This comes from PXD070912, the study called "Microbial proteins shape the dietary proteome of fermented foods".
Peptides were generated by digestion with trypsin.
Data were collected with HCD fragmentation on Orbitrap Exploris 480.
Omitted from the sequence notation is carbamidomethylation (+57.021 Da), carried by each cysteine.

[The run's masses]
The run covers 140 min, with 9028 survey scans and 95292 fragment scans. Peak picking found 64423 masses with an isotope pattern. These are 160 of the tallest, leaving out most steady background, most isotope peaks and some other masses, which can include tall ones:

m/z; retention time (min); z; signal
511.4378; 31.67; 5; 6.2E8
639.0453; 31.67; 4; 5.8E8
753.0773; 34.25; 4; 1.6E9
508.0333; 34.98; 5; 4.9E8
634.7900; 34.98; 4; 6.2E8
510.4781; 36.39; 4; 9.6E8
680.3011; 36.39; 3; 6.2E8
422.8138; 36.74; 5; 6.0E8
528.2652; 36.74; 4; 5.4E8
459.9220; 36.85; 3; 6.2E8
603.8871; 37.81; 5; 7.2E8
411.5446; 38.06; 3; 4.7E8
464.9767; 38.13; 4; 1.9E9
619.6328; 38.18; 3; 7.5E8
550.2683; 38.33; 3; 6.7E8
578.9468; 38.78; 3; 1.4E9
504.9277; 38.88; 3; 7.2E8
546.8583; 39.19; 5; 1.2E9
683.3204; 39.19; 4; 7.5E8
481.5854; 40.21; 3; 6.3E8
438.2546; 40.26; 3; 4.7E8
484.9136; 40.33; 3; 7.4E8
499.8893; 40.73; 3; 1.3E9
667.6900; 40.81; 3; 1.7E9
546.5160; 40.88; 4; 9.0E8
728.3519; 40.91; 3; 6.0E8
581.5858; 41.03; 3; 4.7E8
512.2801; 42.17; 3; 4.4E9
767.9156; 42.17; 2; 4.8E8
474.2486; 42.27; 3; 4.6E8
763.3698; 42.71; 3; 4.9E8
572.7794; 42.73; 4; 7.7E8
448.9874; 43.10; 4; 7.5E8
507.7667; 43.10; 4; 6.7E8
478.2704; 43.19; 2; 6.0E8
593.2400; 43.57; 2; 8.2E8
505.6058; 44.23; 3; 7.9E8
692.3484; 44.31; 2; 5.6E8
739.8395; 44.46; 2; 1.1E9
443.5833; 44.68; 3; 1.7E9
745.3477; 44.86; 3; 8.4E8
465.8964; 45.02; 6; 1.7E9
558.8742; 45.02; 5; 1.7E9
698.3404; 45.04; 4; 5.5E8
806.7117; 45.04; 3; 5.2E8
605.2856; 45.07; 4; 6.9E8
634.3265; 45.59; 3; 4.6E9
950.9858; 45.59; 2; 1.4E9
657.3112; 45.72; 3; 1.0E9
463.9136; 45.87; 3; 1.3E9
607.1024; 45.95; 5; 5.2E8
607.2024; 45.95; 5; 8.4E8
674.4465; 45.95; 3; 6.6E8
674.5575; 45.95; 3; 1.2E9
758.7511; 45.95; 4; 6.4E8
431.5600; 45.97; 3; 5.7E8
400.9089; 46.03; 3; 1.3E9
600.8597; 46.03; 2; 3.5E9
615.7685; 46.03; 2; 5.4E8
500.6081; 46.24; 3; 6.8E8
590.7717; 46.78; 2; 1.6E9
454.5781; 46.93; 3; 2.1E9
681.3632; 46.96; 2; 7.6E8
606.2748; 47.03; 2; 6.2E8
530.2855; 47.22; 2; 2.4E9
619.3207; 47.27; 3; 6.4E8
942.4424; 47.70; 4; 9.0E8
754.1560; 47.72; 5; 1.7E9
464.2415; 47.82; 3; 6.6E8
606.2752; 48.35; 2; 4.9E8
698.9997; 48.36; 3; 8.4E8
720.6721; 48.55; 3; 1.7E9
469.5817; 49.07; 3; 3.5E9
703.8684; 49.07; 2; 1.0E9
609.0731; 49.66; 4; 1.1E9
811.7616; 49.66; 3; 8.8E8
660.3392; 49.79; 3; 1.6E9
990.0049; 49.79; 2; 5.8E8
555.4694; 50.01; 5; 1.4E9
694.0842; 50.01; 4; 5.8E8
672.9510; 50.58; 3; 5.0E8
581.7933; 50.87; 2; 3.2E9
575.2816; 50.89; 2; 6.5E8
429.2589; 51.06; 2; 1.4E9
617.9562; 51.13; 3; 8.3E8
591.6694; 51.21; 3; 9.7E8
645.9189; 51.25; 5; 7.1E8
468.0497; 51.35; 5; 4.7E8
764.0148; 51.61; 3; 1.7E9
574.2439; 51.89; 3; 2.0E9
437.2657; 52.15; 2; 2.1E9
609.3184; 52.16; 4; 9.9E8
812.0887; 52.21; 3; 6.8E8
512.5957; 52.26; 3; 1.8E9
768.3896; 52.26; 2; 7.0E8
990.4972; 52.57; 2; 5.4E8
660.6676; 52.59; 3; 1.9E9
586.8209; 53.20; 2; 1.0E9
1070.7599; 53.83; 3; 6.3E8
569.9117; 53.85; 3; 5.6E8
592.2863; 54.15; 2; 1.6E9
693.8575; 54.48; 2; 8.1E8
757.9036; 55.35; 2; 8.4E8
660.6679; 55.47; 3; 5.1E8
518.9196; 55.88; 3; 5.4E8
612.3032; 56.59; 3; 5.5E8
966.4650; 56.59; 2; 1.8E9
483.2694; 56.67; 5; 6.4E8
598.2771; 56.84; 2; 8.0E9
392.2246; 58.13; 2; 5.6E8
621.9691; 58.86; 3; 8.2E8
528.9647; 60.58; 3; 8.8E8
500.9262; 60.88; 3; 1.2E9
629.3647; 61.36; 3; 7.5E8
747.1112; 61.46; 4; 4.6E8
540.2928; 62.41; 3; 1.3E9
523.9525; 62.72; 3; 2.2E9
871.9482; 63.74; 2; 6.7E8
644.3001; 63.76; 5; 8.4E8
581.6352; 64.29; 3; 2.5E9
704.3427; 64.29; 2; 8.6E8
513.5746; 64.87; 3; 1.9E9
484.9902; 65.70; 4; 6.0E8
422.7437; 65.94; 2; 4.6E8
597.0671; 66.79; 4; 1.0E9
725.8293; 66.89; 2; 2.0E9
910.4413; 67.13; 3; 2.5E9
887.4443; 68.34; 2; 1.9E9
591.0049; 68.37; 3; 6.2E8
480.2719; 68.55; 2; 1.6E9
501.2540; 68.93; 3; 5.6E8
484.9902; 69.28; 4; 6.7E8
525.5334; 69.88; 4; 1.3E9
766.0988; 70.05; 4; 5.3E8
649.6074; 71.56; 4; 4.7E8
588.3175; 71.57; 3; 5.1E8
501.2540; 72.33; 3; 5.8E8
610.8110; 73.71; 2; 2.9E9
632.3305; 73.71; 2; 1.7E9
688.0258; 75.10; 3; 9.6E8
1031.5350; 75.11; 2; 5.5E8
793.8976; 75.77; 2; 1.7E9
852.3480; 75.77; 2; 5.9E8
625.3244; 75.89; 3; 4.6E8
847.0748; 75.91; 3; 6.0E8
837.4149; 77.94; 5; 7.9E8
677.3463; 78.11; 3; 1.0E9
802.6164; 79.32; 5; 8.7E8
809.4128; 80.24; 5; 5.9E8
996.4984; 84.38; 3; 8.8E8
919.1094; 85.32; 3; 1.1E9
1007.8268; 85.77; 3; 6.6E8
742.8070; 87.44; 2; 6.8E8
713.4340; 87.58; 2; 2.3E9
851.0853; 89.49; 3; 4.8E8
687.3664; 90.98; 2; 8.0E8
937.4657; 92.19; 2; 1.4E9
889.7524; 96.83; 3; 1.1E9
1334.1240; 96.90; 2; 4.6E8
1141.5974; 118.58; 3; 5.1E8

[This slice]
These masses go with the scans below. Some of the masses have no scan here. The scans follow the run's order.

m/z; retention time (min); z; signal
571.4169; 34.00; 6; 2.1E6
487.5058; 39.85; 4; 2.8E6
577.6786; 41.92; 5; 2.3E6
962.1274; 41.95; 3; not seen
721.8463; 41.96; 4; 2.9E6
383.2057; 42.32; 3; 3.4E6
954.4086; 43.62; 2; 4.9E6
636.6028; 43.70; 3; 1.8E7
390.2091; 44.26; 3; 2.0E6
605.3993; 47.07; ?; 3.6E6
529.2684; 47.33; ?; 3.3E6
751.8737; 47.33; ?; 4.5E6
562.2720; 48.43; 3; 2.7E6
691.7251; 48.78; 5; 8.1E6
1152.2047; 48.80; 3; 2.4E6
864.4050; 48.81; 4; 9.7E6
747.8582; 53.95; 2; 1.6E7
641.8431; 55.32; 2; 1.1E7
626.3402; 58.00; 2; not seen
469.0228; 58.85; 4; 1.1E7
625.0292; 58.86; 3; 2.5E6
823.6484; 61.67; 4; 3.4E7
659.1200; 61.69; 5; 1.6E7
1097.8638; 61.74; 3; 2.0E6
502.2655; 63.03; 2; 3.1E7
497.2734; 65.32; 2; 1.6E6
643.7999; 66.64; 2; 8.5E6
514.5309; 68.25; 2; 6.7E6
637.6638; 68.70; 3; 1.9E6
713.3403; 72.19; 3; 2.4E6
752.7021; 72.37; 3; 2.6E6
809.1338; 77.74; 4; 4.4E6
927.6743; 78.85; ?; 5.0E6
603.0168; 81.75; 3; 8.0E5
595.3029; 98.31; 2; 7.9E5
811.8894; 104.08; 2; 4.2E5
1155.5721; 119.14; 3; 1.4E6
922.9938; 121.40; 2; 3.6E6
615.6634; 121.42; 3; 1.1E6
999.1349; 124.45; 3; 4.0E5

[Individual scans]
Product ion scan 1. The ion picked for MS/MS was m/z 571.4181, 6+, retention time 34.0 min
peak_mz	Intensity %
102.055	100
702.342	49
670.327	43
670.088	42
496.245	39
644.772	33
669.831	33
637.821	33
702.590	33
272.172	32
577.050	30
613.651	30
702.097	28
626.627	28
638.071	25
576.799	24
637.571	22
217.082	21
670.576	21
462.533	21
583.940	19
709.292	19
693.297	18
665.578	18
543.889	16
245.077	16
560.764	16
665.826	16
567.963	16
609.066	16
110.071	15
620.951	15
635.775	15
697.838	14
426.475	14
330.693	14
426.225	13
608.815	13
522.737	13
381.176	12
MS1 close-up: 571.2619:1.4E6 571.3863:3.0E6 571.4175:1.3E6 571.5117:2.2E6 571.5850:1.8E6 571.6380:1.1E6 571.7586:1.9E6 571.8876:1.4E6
Fragment assignments: no assignments
Leading candidate: unidentified

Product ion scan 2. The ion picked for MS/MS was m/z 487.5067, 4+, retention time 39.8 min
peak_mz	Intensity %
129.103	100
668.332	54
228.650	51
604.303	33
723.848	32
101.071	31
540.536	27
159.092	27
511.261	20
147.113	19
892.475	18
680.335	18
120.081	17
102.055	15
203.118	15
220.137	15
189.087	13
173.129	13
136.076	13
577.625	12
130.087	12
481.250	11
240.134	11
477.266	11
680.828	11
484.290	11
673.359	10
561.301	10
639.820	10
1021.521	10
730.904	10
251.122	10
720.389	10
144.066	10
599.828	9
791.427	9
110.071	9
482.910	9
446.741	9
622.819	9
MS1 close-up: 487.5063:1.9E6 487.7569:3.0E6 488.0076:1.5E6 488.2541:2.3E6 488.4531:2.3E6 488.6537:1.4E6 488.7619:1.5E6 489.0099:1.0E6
Fragment assignments: Q immonium 101.07, E immonium 102.06, y1-H2O 129.10, y1-NH3 130.09, y1 147.11, W immonium 159.09, y8++ 446.74, y4 477.27, b5 484.29, y9++ 511.26, y10++ 604.30, y11++ 639.82, y12++ 668.33, y6 720.39, y13-NH3++ 723.85, y7 791.43, y8 892.48, y9 1021.52
Leading candidate: AKQGVQGAWETAKDTTQK
Reliability: 0.99

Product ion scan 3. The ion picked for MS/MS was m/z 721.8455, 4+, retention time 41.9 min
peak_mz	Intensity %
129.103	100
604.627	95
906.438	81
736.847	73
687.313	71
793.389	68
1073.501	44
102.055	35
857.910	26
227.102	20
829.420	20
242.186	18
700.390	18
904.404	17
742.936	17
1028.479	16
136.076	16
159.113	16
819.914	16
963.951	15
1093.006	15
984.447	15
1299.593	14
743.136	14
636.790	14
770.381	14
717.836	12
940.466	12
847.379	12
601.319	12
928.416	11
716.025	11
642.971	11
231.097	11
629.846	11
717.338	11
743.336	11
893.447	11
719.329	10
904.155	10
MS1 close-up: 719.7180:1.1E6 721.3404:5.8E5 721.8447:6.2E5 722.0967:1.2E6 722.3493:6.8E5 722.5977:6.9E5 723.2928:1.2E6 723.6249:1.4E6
Fragment assignments: E immonium 102.06, internal-PE 227.10, internal-ET 231.10, b2 242.19, b5 601.32, y14+++ 604.63, y9++ 636.79, y15+++ 642.97, y10++ 687.31, b6 700.39, precursor-H2O++++ 717.34, y5 719.33, y11++ 736.85, y12++ 793.39, y6 847.38, y13++ 857.91, y14++ 906.44, b8-H2O 940.47, y15++ 963.95, y7 984.45, y16++ 1028.48, b9 1073.50, b11 1299.59
Leading candidate: LKETEVEEDPELVTCKHQCQQQR
Reliability: 0.98

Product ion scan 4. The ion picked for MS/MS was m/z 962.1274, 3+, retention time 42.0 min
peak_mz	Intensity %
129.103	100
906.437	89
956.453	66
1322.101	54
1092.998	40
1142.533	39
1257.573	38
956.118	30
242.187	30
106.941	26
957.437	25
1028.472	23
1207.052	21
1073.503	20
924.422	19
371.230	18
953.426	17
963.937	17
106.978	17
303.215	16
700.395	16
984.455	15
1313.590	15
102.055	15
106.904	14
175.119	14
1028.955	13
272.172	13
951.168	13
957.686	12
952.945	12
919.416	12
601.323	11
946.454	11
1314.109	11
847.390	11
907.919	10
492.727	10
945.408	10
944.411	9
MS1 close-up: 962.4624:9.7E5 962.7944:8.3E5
Same neutral mass as scan 3, in a different charge state and at about the same time. Shared peaks include that scan's b2, b5, b6, b9, y6, y7, y14++ and y16++.
Fragment assignments: E immonium 102.06, y1 175.12, b2 242.19, b3 371.23, y7++ 492.73, b5 601.32, b6 700.40, y6 847.39, y14++ 906.44, precursor-H2O+++ 956.12, precursor-NH3+++ 956.45, y7 984.46, y16++ 1028.47, b9 1073.50, y17++ 1093.00, y18++ 1142.53, y19++ 1207.05, y20++ 1257.57, y21-NH3++ 1313.59, y21++ 1322.10
Leading candidate: LKETEVEEDPELVTCKHQCQQQR
Reliability: 0.99

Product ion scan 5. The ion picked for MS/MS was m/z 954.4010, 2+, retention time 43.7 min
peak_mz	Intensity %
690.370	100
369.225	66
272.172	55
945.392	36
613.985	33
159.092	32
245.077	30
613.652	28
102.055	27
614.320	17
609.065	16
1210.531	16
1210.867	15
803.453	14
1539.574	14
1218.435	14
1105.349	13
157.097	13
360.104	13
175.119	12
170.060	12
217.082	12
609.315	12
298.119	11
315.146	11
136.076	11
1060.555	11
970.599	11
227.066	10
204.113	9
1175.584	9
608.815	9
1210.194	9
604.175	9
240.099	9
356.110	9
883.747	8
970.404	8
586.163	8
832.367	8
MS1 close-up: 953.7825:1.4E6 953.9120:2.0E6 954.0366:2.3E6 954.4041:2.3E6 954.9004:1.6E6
Fragment assignments: a1 102.06, y1 175.12, a2 217.08, b2-H2O 227.07, b2 245.08, y2 272.17, b3-H2O 356.11, internal-DED 360.10, y3 369.23, b5-H2O 586.16, b5 604.18, y6 690.37, y7 803.45, y14++ 832.37, precursor-H2O++ 945.39, y9 1060.56, b9 1105.35, y10 1175.58, b10 1218.44, b13 1539.57
Leading candidate: EDEDDEDEQIPSHPPR
Reliability: 0.99

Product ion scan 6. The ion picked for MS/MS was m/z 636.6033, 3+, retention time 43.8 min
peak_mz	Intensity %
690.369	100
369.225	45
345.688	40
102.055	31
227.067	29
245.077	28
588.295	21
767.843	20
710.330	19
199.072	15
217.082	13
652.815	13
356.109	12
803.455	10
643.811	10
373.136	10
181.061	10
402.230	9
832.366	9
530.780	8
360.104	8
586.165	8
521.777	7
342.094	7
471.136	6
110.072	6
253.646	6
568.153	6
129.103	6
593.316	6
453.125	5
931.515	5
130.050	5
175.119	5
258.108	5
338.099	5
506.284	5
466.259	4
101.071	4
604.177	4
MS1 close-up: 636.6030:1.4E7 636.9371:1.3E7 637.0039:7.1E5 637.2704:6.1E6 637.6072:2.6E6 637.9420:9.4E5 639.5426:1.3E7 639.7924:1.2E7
The same neutral mass as scan 5, in a different charge state and at about the same time. The peaks in common include scan 5's b2, b5, y1, y3, y6, y7 and y14++.
Fragment assignments: Q immonium 101.07, a1 102.06, H immonium 110.07, y1 175.12, a2 217.08, b2-H2O 227.07, b2 245.08, y4++ 253.65, internal-EQ 258.11, internal-DED-H2O 342.09, y6++ 345.69, b3-H2O 356.11, internal-DED 360.10, y3 369.23, internal-DEQ 373.14, y7++ 402.23, y8++ 466.26, b4-H2O 471.14, y4 506.28, y9-H2O++ 521.78, y9++ 530.78, b5-H2O 586.17, y10++ 588.30, y5 593.32, b5 604.18, y11-H2O++ 643.81, y11++ 652.82, y6 690.37, y12++ 710.33, y13++ 767.84, y7 803.46, y14++ 832.37, y8 931.52
Leading candidate: EDEDDEDEQIPSHPPR
Reliability: 0.99

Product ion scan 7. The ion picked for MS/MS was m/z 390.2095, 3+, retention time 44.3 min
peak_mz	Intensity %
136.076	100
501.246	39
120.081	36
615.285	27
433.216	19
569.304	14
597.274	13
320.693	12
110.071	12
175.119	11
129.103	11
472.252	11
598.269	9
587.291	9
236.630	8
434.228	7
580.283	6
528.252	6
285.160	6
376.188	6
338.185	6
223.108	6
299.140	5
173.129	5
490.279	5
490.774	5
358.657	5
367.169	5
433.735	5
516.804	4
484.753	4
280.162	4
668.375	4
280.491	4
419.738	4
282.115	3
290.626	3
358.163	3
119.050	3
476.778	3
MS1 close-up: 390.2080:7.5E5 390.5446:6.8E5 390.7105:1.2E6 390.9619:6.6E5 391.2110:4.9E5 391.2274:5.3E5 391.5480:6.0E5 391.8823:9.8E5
Fragment assignments: Y immonium 136.08, a2 173.13, y1 175.12, b4++ 236.63, b5++ 285.16, y2 338.19, b4 472.25, y7++ 484.75, y3 501.25, b5 569.30, b6 668.38
Leading candidate: SLRDPVYYR
Reliability: 0.99

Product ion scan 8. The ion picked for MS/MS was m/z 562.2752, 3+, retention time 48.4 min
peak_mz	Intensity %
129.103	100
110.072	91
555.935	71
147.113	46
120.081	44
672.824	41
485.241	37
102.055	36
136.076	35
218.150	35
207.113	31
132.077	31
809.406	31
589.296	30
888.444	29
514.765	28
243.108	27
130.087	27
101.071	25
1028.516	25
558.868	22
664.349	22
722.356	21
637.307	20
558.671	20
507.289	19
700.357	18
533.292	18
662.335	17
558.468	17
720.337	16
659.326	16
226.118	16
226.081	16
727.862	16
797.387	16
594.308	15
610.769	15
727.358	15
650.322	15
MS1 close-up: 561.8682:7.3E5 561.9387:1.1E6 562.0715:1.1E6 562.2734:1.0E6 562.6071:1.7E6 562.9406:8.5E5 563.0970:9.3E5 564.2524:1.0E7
Fragment assignments: a1 102.06, H immonium 110.07, F immonium 120.08, y1-H2O 129.10, y1-NH3 130.09, y1 147.11, y13+++ 485.24, y5 533.29, precursor-H2O+++ 555.94, y11++ 594.31, b11-H2O++ 610.77, y12-NH3++ 650.32, y6 662.34, b7-H2O 720.34, y13++ 727.36, y13++ 13C 727.86, y7 809.41
Leading candidate: ETHELGAHFESLADK via the M+1 peak
Reliability: 0.90

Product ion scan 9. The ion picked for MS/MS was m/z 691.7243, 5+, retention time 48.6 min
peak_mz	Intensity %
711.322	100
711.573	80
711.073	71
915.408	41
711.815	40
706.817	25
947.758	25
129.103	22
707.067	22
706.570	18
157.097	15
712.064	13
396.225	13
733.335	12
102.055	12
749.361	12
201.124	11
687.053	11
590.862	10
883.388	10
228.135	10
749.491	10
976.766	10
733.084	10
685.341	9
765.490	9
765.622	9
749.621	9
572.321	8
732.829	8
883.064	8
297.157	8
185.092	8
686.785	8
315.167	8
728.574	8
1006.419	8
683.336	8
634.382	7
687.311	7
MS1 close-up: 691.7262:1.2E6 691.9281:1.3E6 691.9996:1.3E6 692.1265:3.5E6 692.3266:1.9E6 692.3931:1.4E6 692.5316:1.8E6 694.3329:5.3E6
Fragment assignments: E immonium 102.06, y1-H2O 129.10, b3 228.14, b4-H2O 297.16, b4 315.17, b5-H2O 396.23, y21+++ 883.06, y22+++ 915.41, y23+++ 947.76, y24+++ 976.77, y8 1006.42
Leading candidate: GGLSVISPPTEEQQQRPEEEEKPDCDEKDK
Reliability: 0.60

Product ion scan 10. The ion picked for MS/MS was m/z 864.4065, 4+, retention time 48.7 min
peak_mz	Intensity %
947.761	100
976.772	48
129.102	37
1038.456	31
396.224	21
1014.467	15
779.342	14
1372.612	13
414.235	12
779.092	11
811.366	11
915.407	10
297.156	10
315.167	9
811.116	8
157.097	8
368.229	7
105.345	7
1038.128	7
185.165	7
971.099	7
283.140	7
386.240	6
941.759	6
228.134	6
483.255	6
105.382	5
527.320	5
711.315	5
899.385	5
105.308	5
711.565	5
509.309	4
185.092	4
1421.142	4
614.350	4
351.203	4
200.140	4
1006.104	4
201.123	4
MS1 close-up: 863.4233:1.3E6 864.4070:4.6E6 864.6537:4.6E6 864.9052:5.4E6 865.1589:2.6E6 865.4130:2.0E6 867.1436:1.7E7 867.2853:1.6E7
Fragment assignments: y1-H2O 129.10, internal-SP-CO 157.10, internal-SP 185.09, a3 200.14, internal-LS 201.12, b3 228.13, b4-H2O 297.16, b4 315.17, a5 386.24, b5-H2O 396.22, b5 414.24, b6-H2O 509.31, b6 527.32, b7 614.35, y22+++ 915.41, y23+++ 947.76, y24+++ 976.77, y25+++ 1014.47, y22++ 1372.61, y23++ 1421.14
Leading candidate: GGLSVISPPTEEQQQRPEEEEKPDCDEKDK
Reliability: 0.60

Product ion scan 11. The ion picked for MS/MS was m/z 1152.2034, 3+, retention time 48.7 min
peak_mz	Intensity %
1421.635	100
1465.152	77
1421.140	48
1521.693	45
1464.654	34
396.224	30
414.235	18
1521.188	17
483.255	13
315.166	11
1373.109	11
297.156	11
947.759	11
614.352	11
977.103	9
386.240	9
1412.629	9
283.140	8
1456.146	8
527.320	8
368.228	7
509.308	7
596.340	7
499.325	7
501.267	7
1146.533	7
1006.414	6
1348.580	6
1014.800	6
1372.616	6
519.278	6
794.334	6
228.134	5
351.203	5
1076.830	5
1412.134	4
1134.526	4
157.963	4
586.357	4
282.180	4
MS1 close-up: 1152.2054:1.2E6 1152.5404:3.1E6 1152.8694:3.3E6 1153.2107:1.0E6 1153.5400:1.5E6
Fragment assignments: b3 228.13, b4-H2O 297.16, b4 315.17, a5 386.24, b5-H2O 396.22, b5 414.24, a6 499.33, y4-H2O 501.27, b6-H2O 509.31, y4 519.28, b6 527.32, a7 586.36, b7-H2O 596.34, b7 614.35, y6 794.33, y8 1006.41, precursor-NH3+++ 1146.53, y23-H2O++ 1412.13, y23-H2O++ 13C 1412.63, y23++ 1421.14, y23++ 13C 1421.64, y24++ 1464.65, y24++ 13C 1465.15, y25++ 1521.19, y25++ 13C 1521.69
Leading candidate: GGLSVISPPTEEQQQRPEEEEKPDCDEKDK
Reliability: 0.90

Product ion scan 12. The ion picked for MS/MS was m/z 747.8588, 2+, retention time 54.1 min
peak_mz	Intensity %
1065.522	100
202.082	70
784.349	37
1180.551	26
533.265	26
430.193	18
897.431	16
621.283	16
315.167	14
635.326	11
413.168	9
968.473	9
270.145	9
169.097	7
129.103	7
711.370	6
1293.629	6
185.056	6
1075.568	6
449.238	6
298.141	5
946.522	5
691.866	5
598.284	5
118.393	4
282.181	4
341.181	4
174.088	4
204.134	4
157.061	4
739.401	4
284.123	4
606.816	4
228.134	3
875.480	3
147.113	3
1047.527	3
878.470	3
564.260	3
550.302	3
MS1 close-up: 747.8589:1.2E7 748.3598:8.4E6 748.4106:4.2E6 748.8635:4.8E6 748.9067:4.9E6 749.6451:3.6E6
Fragment assignments: y1-H2O 129.10, y1 147.11, internal-PA 169.10, a2 174.09, b2-NH3 185.06, b2 202.08, internal-NL 228.13, internal-PAI 282.18, internal-DPA 284.12, b3-NH3 298.14, b3 315.17, b4-NH3 413.17, b4 430.19, y4 449.24, y10++ 533.27, y5 564.26, b6 598.28, y6 621.28, b7 711.37, y7 784.35, y8 897.43, y9 968.47, y10 1065.52, y11 1180.55, y12 1293.63
Leading candidate: SNLDPAIYGDQSSK
Reliability: 0.99

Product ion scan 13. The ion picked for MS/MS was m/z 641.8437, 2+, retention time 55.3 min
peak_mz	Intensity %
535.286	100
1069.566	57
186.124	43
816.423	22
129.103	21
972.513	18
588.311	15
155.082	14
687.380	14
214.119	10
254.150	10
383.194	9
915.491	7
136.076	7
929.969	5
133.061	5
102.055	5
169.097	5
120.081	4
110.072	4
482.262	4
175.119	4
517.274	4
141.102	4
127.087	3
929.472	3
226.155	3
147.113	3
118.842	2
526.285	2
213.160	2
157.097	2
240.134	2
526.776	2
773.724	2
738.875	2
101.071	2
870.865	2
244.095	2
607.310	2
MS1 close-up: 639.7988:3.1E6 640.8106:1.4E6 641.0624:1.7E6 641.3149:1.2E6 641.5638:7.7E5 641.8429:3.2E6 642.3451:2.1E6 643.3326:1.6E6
Fragment assignments: E immonium 102.06, internal-PG-CO 127.09, internal-GV-CO 129.10, internal-PG 155.08, internal-GV 157.10, y1 175.12, a2 186.12, b2 214.12, internal-VPG 254.15, internal-PGVE 383.19, internal-PGVEV 482.26, y4 517.27, y10-H2O++ 526.29, y10-NH3++ 526.78, y10++ 535.29, y5 588.31, y6 687.38, y7 816.42, y8 915.49, y9 972.51, y10 1069.57
Leading candidate: NVPGVEVANVER
Reliability: 0.99

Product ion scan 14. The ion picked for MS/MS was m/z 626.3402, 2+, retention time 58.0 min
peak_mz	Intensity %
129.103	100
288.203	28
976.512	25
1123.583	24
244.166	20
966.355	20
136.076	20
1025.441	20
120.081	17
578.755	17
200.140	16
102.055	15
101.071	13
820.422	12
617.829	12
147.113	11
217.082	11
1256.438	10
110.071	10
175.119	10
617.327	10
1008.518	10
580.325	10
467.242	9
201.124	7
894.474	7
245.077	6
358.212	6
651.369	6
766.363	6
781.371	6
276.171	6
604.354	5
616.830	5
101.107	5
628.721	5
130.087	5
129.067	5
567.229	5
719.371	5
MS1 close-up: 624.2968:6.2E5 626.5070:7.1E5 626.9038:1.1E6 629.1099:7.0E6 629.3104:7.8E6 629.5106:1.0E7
Fragment assignments: a1 101.11, F immonium 120.08, y1-H2O 129.10, y1-NH3 130.09, y1 147.11, y2 244.17, b2 276.17, y3 358.21, precursor-NH3++ 617.83, y6 719.37, y7 820.42, b8 894.47, y9 976.51, b9 1008.52, y10 1123.58
Leading candidate: KFGVTDFVNPK
Reliability: 0.99

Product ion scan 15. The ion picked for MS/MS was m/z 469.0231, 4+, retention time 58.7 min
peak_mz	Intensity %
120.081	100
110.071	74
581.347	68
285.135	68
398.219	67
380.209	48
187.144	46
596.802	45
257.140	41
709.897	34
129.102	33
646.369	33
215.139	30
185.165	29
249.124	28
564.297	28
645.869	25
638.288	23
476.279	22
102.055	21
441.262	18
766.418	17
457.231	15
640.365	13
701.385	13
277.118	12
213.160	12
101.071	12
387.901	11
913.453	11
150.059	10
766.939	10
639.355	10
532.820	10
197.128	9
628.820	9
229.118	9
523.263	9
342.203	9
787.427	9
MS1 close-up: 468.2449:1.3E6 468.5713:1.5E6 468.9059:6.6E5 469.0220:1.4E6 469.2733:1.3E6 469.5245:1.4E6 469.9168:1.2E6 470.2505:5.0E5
Fragment assignments: Q immonium 101.07, E immonium 102.06, H immonium 110.07, a2 185.17, b2 213.16, b3 342.20, y10+++ 387.90, y8++ 476.28, y9++ 532.82, y10++ 581.35, y11++ 645.87, y11++ 13C 646.37, y12-NH3++ 701.39, y12++ 709.90
Leading candidate: IVEIQEPIGHRDVVLR
Reliability: 0.90

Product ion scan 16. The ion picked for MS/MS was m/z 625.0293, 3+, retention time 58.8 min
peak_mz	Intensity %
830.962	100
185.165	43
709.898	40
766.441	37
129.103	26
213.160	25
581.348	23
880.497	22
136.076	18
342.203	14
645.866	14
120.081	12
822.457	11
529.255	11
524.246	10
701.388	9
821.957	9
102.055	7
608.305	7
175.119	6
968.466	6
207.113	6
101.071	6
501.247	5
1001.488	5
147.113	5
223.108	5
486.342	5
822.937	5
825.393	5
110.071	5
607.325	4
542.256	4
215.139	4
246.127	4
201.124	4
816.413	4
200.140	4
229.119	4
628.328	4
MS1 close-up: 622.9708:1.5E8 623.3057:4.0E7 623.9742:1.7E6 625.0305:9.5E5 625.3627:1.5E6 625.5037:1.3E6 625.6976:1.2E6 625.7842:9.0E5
The same neutral mass as scan 15, at another charge and at about the same time. The peaks in common include that scan's b2, b3, y10++, y11++ and y12++.
Fragment assignments: Q immonium 101.07, E immonium 102.06, H immonium 110.07, y1 175.12, a2 185.17, internal-VE-CO 201.12, b2 213.16, internal-VE 229.12, b3 342.20, y4 486.34, y10++ 581.35, y11++ 645.87, y12-NH3++ 701.39, y12++ 709.90, y13++ 766.44, y14-H2O++ 821.96, y14-NH3++ 822.46, y14++ 830.96, y15++ 880.50
Leading candidate: IVEIQEPIGHRDVVLR
Reliability: 0.99

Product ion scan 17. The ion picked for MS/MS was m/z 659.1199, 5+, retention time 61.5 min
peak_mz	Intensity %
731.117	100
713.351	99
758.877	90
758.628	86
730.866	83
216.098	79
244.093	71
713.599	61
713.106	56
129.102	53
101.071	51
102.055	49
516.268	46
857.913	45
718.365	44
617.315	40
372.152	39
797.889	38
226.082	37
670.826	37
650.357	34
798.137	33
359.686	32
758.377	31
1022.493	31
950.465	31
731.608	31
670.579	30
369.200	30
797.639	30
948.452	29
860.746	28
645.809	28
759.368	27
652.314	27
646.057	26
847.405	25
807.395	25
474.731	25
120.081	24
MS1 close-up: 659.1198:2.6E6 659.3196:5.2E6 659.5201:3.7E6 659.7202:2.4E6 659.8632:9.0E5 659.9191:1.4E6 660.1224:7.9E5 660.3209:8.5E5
Fragment assignments: Q immonium 101.07, E immonium 102.06, F immonium 120.08, a2 216.10, b2-H2O 226.08, b2 244.09, y6++ 359.69, y3 369.20, b3 372.15, y8++ 474.73, y4 516.27, y5 617.32, y6 718.37, y15++ 807.40, y7 847.41, y16++ 857.91, y24+++ 860.75, y8 948.45, y27+++ 950.47, y19++ 1022.49
Leading candidate: NEQAGLVGHQDVTDITGDHGVTVTETTFHGR
Reliability: 0.90

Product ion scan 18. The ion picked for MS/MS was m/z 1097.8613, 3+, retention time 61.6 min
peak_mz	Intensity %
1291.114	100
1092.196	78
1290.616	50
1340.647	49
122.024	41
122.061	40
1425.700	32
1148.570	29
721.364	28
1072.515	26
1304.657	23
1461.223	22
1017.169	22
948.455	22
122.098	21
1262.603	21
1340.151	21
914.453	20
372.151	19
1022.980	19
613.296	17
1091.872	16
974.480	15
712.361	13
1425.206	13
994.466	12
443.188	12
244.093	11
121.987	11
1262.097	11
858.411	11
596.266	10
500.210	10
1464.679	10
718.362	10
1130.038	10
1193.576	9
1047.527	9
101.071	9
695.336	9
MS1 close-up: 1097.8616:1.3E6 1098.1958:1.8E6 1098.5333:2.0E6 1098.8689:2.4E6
The same neutral mass as scan 17, at another charge and at about the same time. Recurring here: that scan's b2, b3, y6 and y8.
Fragment assignments: Q immonium 101.07, b2 244.09, b3 372.15, b4 443.19, b5 500.21, b6-NH3 596.27, b6 613.30, b7-NH3 695.34, b7 712.36, y6 718.36, y13++ 721.36, y17++ 914.45, y8 948.46, b19++ 994.47, b20++ 1022.98, y9 1047.53, b21++ 1072.52, precursor-H2O+++ 1091.87, precursor-NH3+++ 1092.20, y10 1148.57, y22++ 1193.58, y23++ 1262.10, y23++ 13C 1262.60, y24++ 1290.62, y24++ 13C 1291.11, y12 1304.66, y25++ 1340.15, y25++ 13C 1340.65, y27++ 1425.21, y27++ 13C 1425.70, b14 1464.68
Leading candidate: NEQAGLVGHQDVTDITGDHGVTVTETTFHGR
Reliability: 0.99

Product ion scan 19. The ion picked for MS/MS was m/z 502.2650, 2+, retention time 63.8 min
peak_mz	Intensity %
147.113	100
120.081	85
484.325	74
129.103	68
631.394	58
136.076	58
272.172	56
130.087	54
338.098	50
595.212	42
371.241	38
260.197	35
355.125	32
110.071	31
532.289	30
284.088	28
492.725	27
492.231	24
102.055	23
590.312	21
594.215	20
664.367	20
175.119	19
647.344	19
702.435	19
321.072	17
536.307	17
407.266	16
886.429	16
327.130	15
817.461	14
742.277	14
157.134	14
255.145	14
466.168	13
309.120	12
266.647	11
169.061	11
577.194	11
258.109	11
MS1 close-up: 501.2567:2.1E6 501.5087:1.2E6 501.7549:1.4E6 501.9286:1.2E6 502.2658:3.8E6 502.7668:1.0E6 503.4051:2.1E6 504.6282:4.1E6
Fragment assignments: a1 102.06, F immonium 120.08, b2-H2O 169.06, y1 175.12, y2-NH3 255.15, y2 272.17, b3-H2O 284.09, b4-H2O 355.13, y3 371.24, y4 484.33, y5 631.39, y6 702.44, y7 817.46
Leading candidate: EGDAFLVPR
Reliability: 0.99

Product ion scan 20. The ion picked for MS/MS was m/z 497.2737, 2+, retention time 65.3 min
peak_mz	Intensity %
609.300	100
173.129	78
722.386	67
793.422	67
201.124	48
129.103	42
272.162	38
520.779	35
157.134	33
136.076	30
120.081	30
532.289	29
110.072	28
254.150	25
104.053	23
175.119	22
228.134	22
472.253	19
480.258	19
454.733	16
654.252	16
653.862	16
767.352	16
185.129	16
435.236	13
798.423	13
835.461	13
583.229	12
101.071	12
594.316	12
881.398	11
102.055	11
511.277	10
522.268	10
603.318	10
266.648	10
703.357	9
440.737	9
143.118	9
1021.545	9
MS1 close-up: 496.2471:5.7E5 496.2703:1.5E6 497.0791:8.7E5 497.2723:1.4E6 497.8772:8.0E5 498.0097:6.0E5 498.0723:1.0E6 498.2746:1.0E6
Fragment assignments: E immonium 102.06, F immonium 120.08, internal-LA-CO 157.13, a2 173.13, y1 175.12, internal-LA 185.13, b2 201.12, b3-H2O 254.15, b3 272.16, y4 480.26, y5 609.30, y6 722.39, y7 793.42
Leading candidate: SLAIEAFSR
Reliability: 0.90

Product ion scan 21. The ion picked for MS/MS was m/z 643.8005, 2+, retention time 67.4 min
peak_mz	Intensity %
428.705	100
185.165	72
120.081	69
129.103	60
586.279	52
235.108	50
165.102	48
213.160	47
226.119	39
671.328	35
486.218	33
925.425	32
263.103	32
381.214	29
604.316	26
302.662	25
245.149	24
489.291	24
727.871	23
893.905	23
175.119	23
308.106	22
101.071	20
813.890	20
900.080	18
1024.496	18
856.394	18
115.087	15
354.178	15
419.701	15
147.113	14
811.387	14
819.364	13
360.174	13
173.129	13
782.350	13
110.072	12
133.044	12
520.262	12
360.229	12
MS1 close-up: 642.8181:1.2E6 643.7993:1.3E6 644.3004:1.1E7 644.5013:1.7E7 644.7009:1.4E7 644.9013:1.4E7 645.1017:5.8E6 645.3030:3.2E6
Fragment assignments: F immonium 120.08, y1-H2O 129.10, y1 147.11, a2 235.11, b2 263.10, y10++ 586.28, y7 811.39, y8 925.43, y9 1024.50
Leading candidate: DFVNDETAFTK
Reliability: 0.99
Probable second peptide in the scan: LVFCPQQAEDDKCGDIGISIDHDDGTRR, charge 5, m/z 644.30; its peaks: y1 175.12, b2 213.16, b3 360.23, y4 489.29, b4 520.26, y5 604.32

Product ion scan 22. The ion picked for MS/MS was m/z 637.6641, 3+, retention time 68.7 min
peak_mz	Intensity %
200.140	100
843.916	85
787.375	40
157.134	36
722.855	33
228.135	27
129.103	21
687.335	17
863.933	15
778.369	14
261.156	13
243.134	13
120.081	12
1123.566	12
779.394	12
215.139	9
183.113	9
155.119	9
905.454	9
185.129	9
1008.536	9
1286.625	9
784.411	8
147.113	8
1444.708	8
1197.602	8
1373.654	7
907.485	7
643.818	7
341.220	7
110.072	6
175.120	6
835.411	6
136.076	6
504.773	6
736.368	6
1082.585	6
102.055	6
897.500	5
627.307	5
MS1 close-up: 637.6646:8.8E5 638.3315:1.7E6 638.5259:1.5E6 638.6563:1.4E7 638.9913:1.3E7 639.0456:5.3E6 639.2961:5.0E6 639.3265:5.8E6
Fragment assignments: E immonium 102.06, H immonium 110.07, a2 157.13, y1 175.12, b2 185.13, y8-NH3++ 504.77, y6 784.41, y15++ 835.41, y16++ 863.93, y7 897.50, y8-NH3 1008.54, y9 1082.59, y10 1197.60
Leading candidate: AIGGSSLQDGQIELMVHR
Reliability: 0.90
Probable second peptide in the scan: NILEASYDTKFEEINK, charge 3, m/z 638.66; its peaks: y1 147.11, b2 228.14, y2 261.16, b3 341.22, y6 779.39, y7 907.49, y9 1123.57, y10 1286.63, y11 1373.65, y12 1444.71

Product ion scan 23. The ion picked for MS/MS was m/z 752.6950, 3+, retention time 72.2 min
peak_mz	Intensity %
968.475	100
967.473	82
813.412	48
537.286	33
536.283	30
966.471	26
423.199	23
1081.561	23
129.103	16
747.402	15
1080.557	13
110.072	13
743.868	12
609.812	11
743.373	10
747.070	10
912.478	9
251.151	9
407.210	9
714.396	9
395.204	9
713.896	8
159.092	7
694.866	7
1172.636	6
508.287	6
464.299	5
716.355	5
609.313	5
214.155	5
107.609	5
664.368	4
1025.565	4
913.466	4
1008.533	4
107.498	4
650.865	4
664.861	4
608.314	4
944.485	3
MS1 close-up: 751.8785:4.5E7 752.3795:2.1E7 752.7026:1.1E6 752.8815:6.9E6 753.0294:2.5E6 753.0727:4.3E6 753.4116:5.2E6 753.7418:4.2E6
Fragment assignments: W immonium 159.09, y9-H2O 1025.57
Leading candidate: WGNEAFGKYCQSLQNIANR
Reliability: 0.60

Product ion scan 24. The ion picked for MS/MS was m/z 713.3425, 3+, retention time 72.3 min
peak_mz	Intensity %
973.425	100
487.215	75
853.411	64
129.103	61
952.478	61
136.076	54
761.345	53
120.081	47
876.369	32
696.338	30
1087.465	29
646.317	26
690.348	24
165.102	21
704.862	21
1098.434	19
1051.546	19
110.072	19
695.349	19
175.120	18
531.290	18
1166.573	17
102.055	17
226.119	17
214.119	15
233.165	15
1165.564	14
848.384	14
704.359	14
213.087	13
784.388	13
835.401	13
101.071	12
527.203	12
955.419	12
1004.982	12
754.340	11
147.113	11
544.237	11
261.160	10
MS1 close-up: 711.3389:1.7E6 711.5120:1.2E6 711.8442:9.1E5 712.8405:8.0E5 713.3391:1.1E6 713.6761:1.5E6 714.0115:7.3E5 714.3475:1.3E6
Fragment assignments: E immonium 102.06, Y immonium 136.08, y1 175.12, internal-PD 213.09, internal-VN 214.12, internal-PAG 226.12, y8++ 487.22, y4 531.29, y9++ 544.24, y5 646.32, b7 690.35, y6 761.35, b8-H2O 835.40, y14-NH3++ 848.38, b8 853.41, y7 876.37, b9 952.48, y8-H2O 955.42, y8 973.43, b10 1051.55, y9 1087.47
Leading candidate: VPAGTTYYVVNPDN[Deamidated]DENLR
Reliability: 0.99

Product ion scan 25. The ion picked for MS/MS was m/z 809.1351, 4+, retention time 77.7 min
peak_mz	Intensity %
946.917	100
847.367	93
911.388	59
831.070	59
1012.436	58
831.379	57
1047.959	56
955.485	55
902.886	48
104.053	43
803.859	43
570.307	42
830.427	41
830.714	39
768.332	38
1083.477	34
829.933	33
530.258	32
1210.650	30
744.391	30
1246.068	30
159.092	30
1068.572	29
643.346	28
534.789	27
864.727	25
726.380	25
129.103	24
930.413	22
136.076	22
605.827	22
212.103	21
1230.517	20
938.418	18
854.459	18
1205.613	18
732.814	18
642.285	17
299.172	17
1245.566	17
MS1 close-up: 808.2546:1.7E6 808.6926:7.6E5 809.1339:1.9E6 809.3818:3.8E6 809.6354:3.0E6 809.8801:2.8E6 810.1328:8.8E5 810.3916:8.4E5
Fragment assignments: M immonium 104.05, y1-H2O 129.10, Y immonium 136.08, b3-H2O 212.10, internal-GGLA 299.17, b6 530.26, y5 642.29, b7 643.35, b8-H2O 726.38, y12++ 732.81, b8 744.39, y13++ 768.33, y14++ 803.86, y24+++ 830.71, y15++ 847.37, y16-NH3++ 902.89, y16++ 911.39, y7 930.41, y17++ 946.92, b11 955.49, y18++ 1012.44, y19++ 1047.96, b12 1068.57, y20++ 1083.48, b14 1210.65, y10 1230.52, y24++ 1245.57, y24++ 13C 1246.07
Leading candidate: ATGSNVITPGGLAAMAQSAAAYNADCKHDQDK
Reliability: 0.99

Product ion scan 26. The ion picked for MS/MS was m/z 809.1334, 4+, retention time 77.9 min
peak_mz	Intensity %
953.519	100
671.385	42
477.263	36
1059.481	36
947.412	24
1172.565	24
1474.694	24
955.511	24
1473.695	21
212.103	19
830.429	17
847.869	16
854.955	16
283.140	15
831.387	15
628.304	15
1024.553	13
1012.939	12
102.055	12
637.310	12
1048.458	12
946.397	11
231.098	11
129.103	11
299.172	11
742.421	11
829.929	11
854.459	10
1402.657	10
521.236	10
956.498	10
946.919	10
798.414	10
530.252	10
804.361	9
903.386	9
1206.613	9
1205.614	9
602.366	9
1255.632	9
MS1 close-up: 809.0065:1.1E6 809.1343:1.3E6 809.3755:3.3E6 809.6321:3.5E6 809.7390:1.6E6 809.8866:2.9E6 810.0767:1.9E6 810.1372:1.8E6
Fragment assignments: y1-H2O 129.10, b3-H2O 212.10, b6 530.25, y17++ 946.92
Leading candidate: ATGSNVITPGGLAAMAQSAAAYNADCKHDQDK
Reliability: 0.60

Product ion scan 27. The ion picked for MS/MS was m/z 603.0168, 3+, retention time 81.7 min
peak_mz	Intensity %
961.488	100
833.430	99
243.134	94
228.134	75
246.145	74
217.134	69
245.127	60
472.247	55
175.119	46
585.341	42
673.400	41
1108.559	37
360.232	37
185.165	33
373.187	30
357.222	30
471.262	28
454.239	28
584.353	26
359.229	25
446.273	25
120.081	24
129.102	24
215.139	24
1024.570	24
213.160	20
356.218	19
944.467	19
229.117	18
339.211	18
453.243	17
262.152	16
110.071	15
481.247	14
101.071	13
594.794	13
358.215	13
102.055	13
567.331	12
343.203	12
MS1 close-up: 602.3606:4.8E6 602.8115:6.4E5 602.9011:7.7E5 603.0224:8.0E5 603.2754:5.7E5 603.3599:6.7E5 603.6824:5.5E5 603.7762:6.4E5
Fragment assignments: E immonium 102.06, H immonium 110.07, F immonium 120.08, y1-H2O 129.10, a2 185.17, b2 213.16, y8 1024.57
Leading candidate: LVLAVTGEPFLVHFHK
Reliability: 0.60

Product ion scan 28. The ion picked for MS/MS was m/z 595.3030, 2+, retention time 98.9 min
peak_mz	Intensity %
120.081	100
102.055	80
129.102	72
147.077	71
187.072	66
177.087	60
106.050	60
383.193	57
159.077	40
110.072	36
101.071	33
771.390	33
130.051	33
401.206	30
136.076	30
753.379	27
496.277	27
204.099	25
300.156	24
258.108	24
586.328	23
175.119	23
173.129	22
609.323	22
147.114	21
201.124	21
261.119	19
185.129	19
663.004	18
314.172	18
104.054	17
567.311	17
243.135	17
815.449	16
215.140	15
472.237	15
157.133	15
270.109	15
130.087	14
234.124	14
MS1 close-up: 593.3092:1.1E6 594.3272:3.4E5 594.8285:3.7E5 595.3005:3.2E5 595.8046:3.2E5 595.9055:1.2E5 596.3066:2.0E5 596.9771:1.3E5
Fragment assignments: E immonium 102.06, y1 106.05, a2 159.08, y2 177.09, b2 187.07, internal-GEA 258.11, b3 300.16, internal-EAL 314.17, b4-H2O 383.19, b4 401.21, y5-H2O 472.24, b5-H2O 496.28, b8-H2O 753.38, b8 771.39
Leading candidate: DAITIGEALEAS
Reliability: 0.99

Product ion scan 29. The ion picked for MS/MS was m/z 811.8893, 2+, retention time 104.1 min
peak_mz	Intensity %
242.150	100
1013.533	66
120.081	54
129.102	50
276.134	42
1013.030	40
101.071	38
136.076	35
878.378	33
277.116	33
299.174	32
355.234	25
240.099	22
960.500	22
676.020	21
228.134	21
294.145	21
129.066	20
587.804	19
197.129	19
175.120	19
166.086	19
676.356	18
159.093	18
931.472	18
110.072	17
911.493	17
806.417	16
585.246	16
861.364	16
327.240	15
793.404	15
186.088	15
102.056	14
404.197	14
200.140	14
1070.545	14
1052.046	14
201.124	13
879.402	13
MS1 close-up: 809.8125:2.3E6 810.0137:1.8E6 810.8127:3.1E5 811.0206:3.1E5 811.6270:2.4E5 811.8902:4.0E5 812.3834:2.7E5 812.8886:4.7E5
Fragment assignments: a2 101.07, F immonium 120.08, b2 129.07, y1 166.09, b3 242.15, y2-H2O 276.13, y2-NH3 277.12, y2 294.15, a4 327.24, b4 355.23, internal-PNNMQ 585.25, y7-NH3 861.36, y7 878.38
Leading candidate: GALIFGDAPNNMQQF
Reliability: 0.99

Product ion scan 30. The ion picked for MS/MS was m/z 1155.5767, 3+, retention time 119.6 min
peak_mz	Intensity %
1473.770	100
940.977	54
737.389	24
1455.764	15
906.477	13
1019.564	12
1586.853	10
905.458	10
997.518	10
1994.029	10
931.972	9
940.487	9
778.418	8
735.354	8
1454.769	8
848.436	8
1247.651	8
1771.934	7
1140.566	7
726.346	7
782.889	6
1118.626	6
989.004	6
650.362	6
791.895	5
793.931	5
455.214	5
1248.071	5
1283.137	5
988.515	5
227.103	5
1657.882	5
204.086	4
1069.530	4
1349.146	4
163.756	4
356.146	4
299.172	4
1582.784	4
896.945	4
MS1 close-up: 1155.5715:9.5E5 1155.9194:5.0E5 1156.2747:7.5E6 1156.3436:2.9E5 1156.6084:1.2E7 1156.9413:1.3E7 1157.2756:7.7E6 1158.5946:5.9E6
Fragment assignments: y24++ 1283.14
Leading candidate: ILSDPELMASFGDPEIMAALQDVMKNPANFAK via the M+1 peak
Reliability: 0.30

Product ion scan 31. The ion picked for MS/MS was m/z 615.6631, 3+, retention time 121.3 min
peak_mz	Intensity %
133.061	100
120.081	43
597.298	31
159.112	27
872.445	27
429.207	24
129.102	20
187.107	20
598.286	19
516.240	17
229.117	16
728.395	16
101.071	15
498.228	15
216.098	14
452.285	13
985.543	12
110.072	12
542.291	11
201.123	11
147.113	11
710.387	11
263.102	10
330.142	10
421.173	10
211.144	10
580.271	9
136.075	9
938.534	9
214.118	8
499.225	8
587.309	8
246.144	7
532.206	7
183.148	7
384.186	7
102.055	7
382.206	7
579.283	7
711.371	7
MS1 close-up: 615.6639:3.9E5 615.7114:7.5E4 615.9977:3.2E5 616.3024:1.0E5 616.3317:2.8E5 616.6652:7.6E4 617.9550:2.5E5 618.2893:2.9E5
Fragment assignments: Q immonium 101.07, F immonium 120.08, y1 133.06, a2 159.11, internal-LP-CO 183.15, b2 187.11, internal-LP 211.14, internal-NV 214.12, internal-SQ 216.10, y2-NH3 229.12, y2 246.14, internal-FD 263.10, internal-SQN 330.14, b4-H2O 384.19, internal-SAFD 421.17, internal-VSQN 429.21, internal-PLLQ 452.29, b5-H2O 498.23, b5 516.24, y5 579.28, b6-H2O 597.30, b6-NH3 598.29, b7-H2O 710.39, b7-NH3 711.37, b7 728.40, b9 938.53
Leading candidate: SVSQNVLPLLQSAFDLN
Reliability: 0.90

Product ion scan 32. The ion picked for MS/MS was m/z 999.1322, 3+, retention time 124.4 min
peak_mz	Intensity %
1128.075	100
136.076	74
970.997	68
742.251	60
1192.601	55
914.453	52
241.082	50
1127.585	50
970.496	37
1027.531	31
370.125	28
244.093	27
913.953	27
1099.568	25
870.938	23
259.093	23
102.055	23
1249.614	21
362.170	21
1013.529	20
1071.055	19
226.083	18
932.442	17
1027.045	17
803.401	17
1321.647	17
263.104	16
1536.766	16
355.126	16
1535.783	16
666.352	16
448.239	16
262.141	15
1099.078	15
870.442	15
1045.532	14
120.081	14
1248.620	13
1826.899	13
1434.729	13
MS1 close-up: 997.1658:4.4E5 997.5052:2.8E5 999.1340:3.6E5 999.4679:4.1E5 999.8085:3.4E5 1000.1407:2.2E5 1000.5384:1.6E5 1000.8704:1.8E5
Fragment assignments: no assignments
Leading candidate: no peptide assigned

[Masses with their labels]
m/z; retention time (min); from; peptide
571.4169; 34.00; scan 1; unknown
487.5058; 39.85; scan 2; AKQGVQGAWETAKDTTQK
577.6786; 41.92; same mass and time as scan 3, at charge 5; LKETEVEEDPELVTCKHQCQQQR
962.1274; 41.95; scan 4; LKETEVEEDPELVTCKHQCQQQR
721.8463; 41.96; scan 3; LKETEVEEDPELVTCKHQCQQQR
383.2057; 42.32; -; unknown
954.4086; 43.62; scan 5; EDEDDEDEQIPSHPPR
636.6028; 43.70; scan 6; EDEDDEDEQIPSHPPR
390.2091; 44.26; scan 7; SLRDPVYYR
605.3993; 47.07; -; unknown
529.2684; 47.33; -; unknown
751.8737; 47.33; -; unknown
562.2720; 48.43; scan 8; ETHELGAHFESLADK via the M+1 peak
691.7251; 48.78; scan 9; GGLSVISPPTEEQQQRPEEEEKPDCDEKDK (uncertain)
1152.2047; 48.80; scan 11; GGLSVISPPTEEQQQRPEEEEKPDCDEKDK
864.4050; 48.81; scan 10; GGLSVISPPTEEQQQRPEEEEKPDCDEKDK (uncertain)
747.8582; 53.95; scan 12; SNLDPAIYGDQSSK
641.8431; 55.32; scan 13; NVPGVEVANVER
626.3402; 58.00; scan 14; KFGVTDFVNPK
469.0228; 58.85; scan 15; IVEIQEPIGHRDVVLR
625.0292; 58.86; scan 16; IVEIQEPIGHRDVVLR
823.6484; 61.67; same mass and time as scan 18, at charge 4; NEQAGLVGHQDVTDITGDHGVTVTETTFHGR
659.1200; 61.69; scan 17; NEQAGLVGHQDVTDITGDHGVTVTETTFHGR
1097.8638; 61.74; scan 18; NEQAGLVGHQDVTDITGDHGVTVTETTFHGR
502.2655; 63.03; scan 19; EGDAFLVPR
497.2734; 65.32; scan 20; SLAIEAFSR
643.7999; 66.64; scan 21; DFVNDETAFTK
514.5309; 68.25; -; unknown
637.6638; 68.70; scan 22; AIGGSSLQDGQIELMVHR
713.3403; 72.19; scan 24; VPAGTTYYVVNPDN[Deamidated]DENLR
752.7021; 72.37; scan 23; WGNEAFGKYCQSLQNIANR (uncertain)
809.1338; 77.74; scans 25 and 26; ATGSNVITPGGLAAMAQSAAAYNADCKHDQDK
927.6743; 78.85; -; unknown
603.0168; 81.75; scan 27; LVLAVTGEPFLVHFHK (uncertain)
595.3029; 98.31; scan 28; DAITIGEALEAS
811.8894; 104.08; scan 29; GALIFGDAPNNMQQF
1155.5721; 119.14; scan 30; ILSDPELMASFGDPEIMAALQDVMKNPANFAK via the M+1 peak (only a guess)
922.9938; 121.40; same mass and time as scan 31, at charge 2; SVSQNVLPLLQSAFDLN
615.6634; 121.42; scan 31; SVSQNVLPLLQSAFDLN
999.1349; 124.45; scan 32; unknown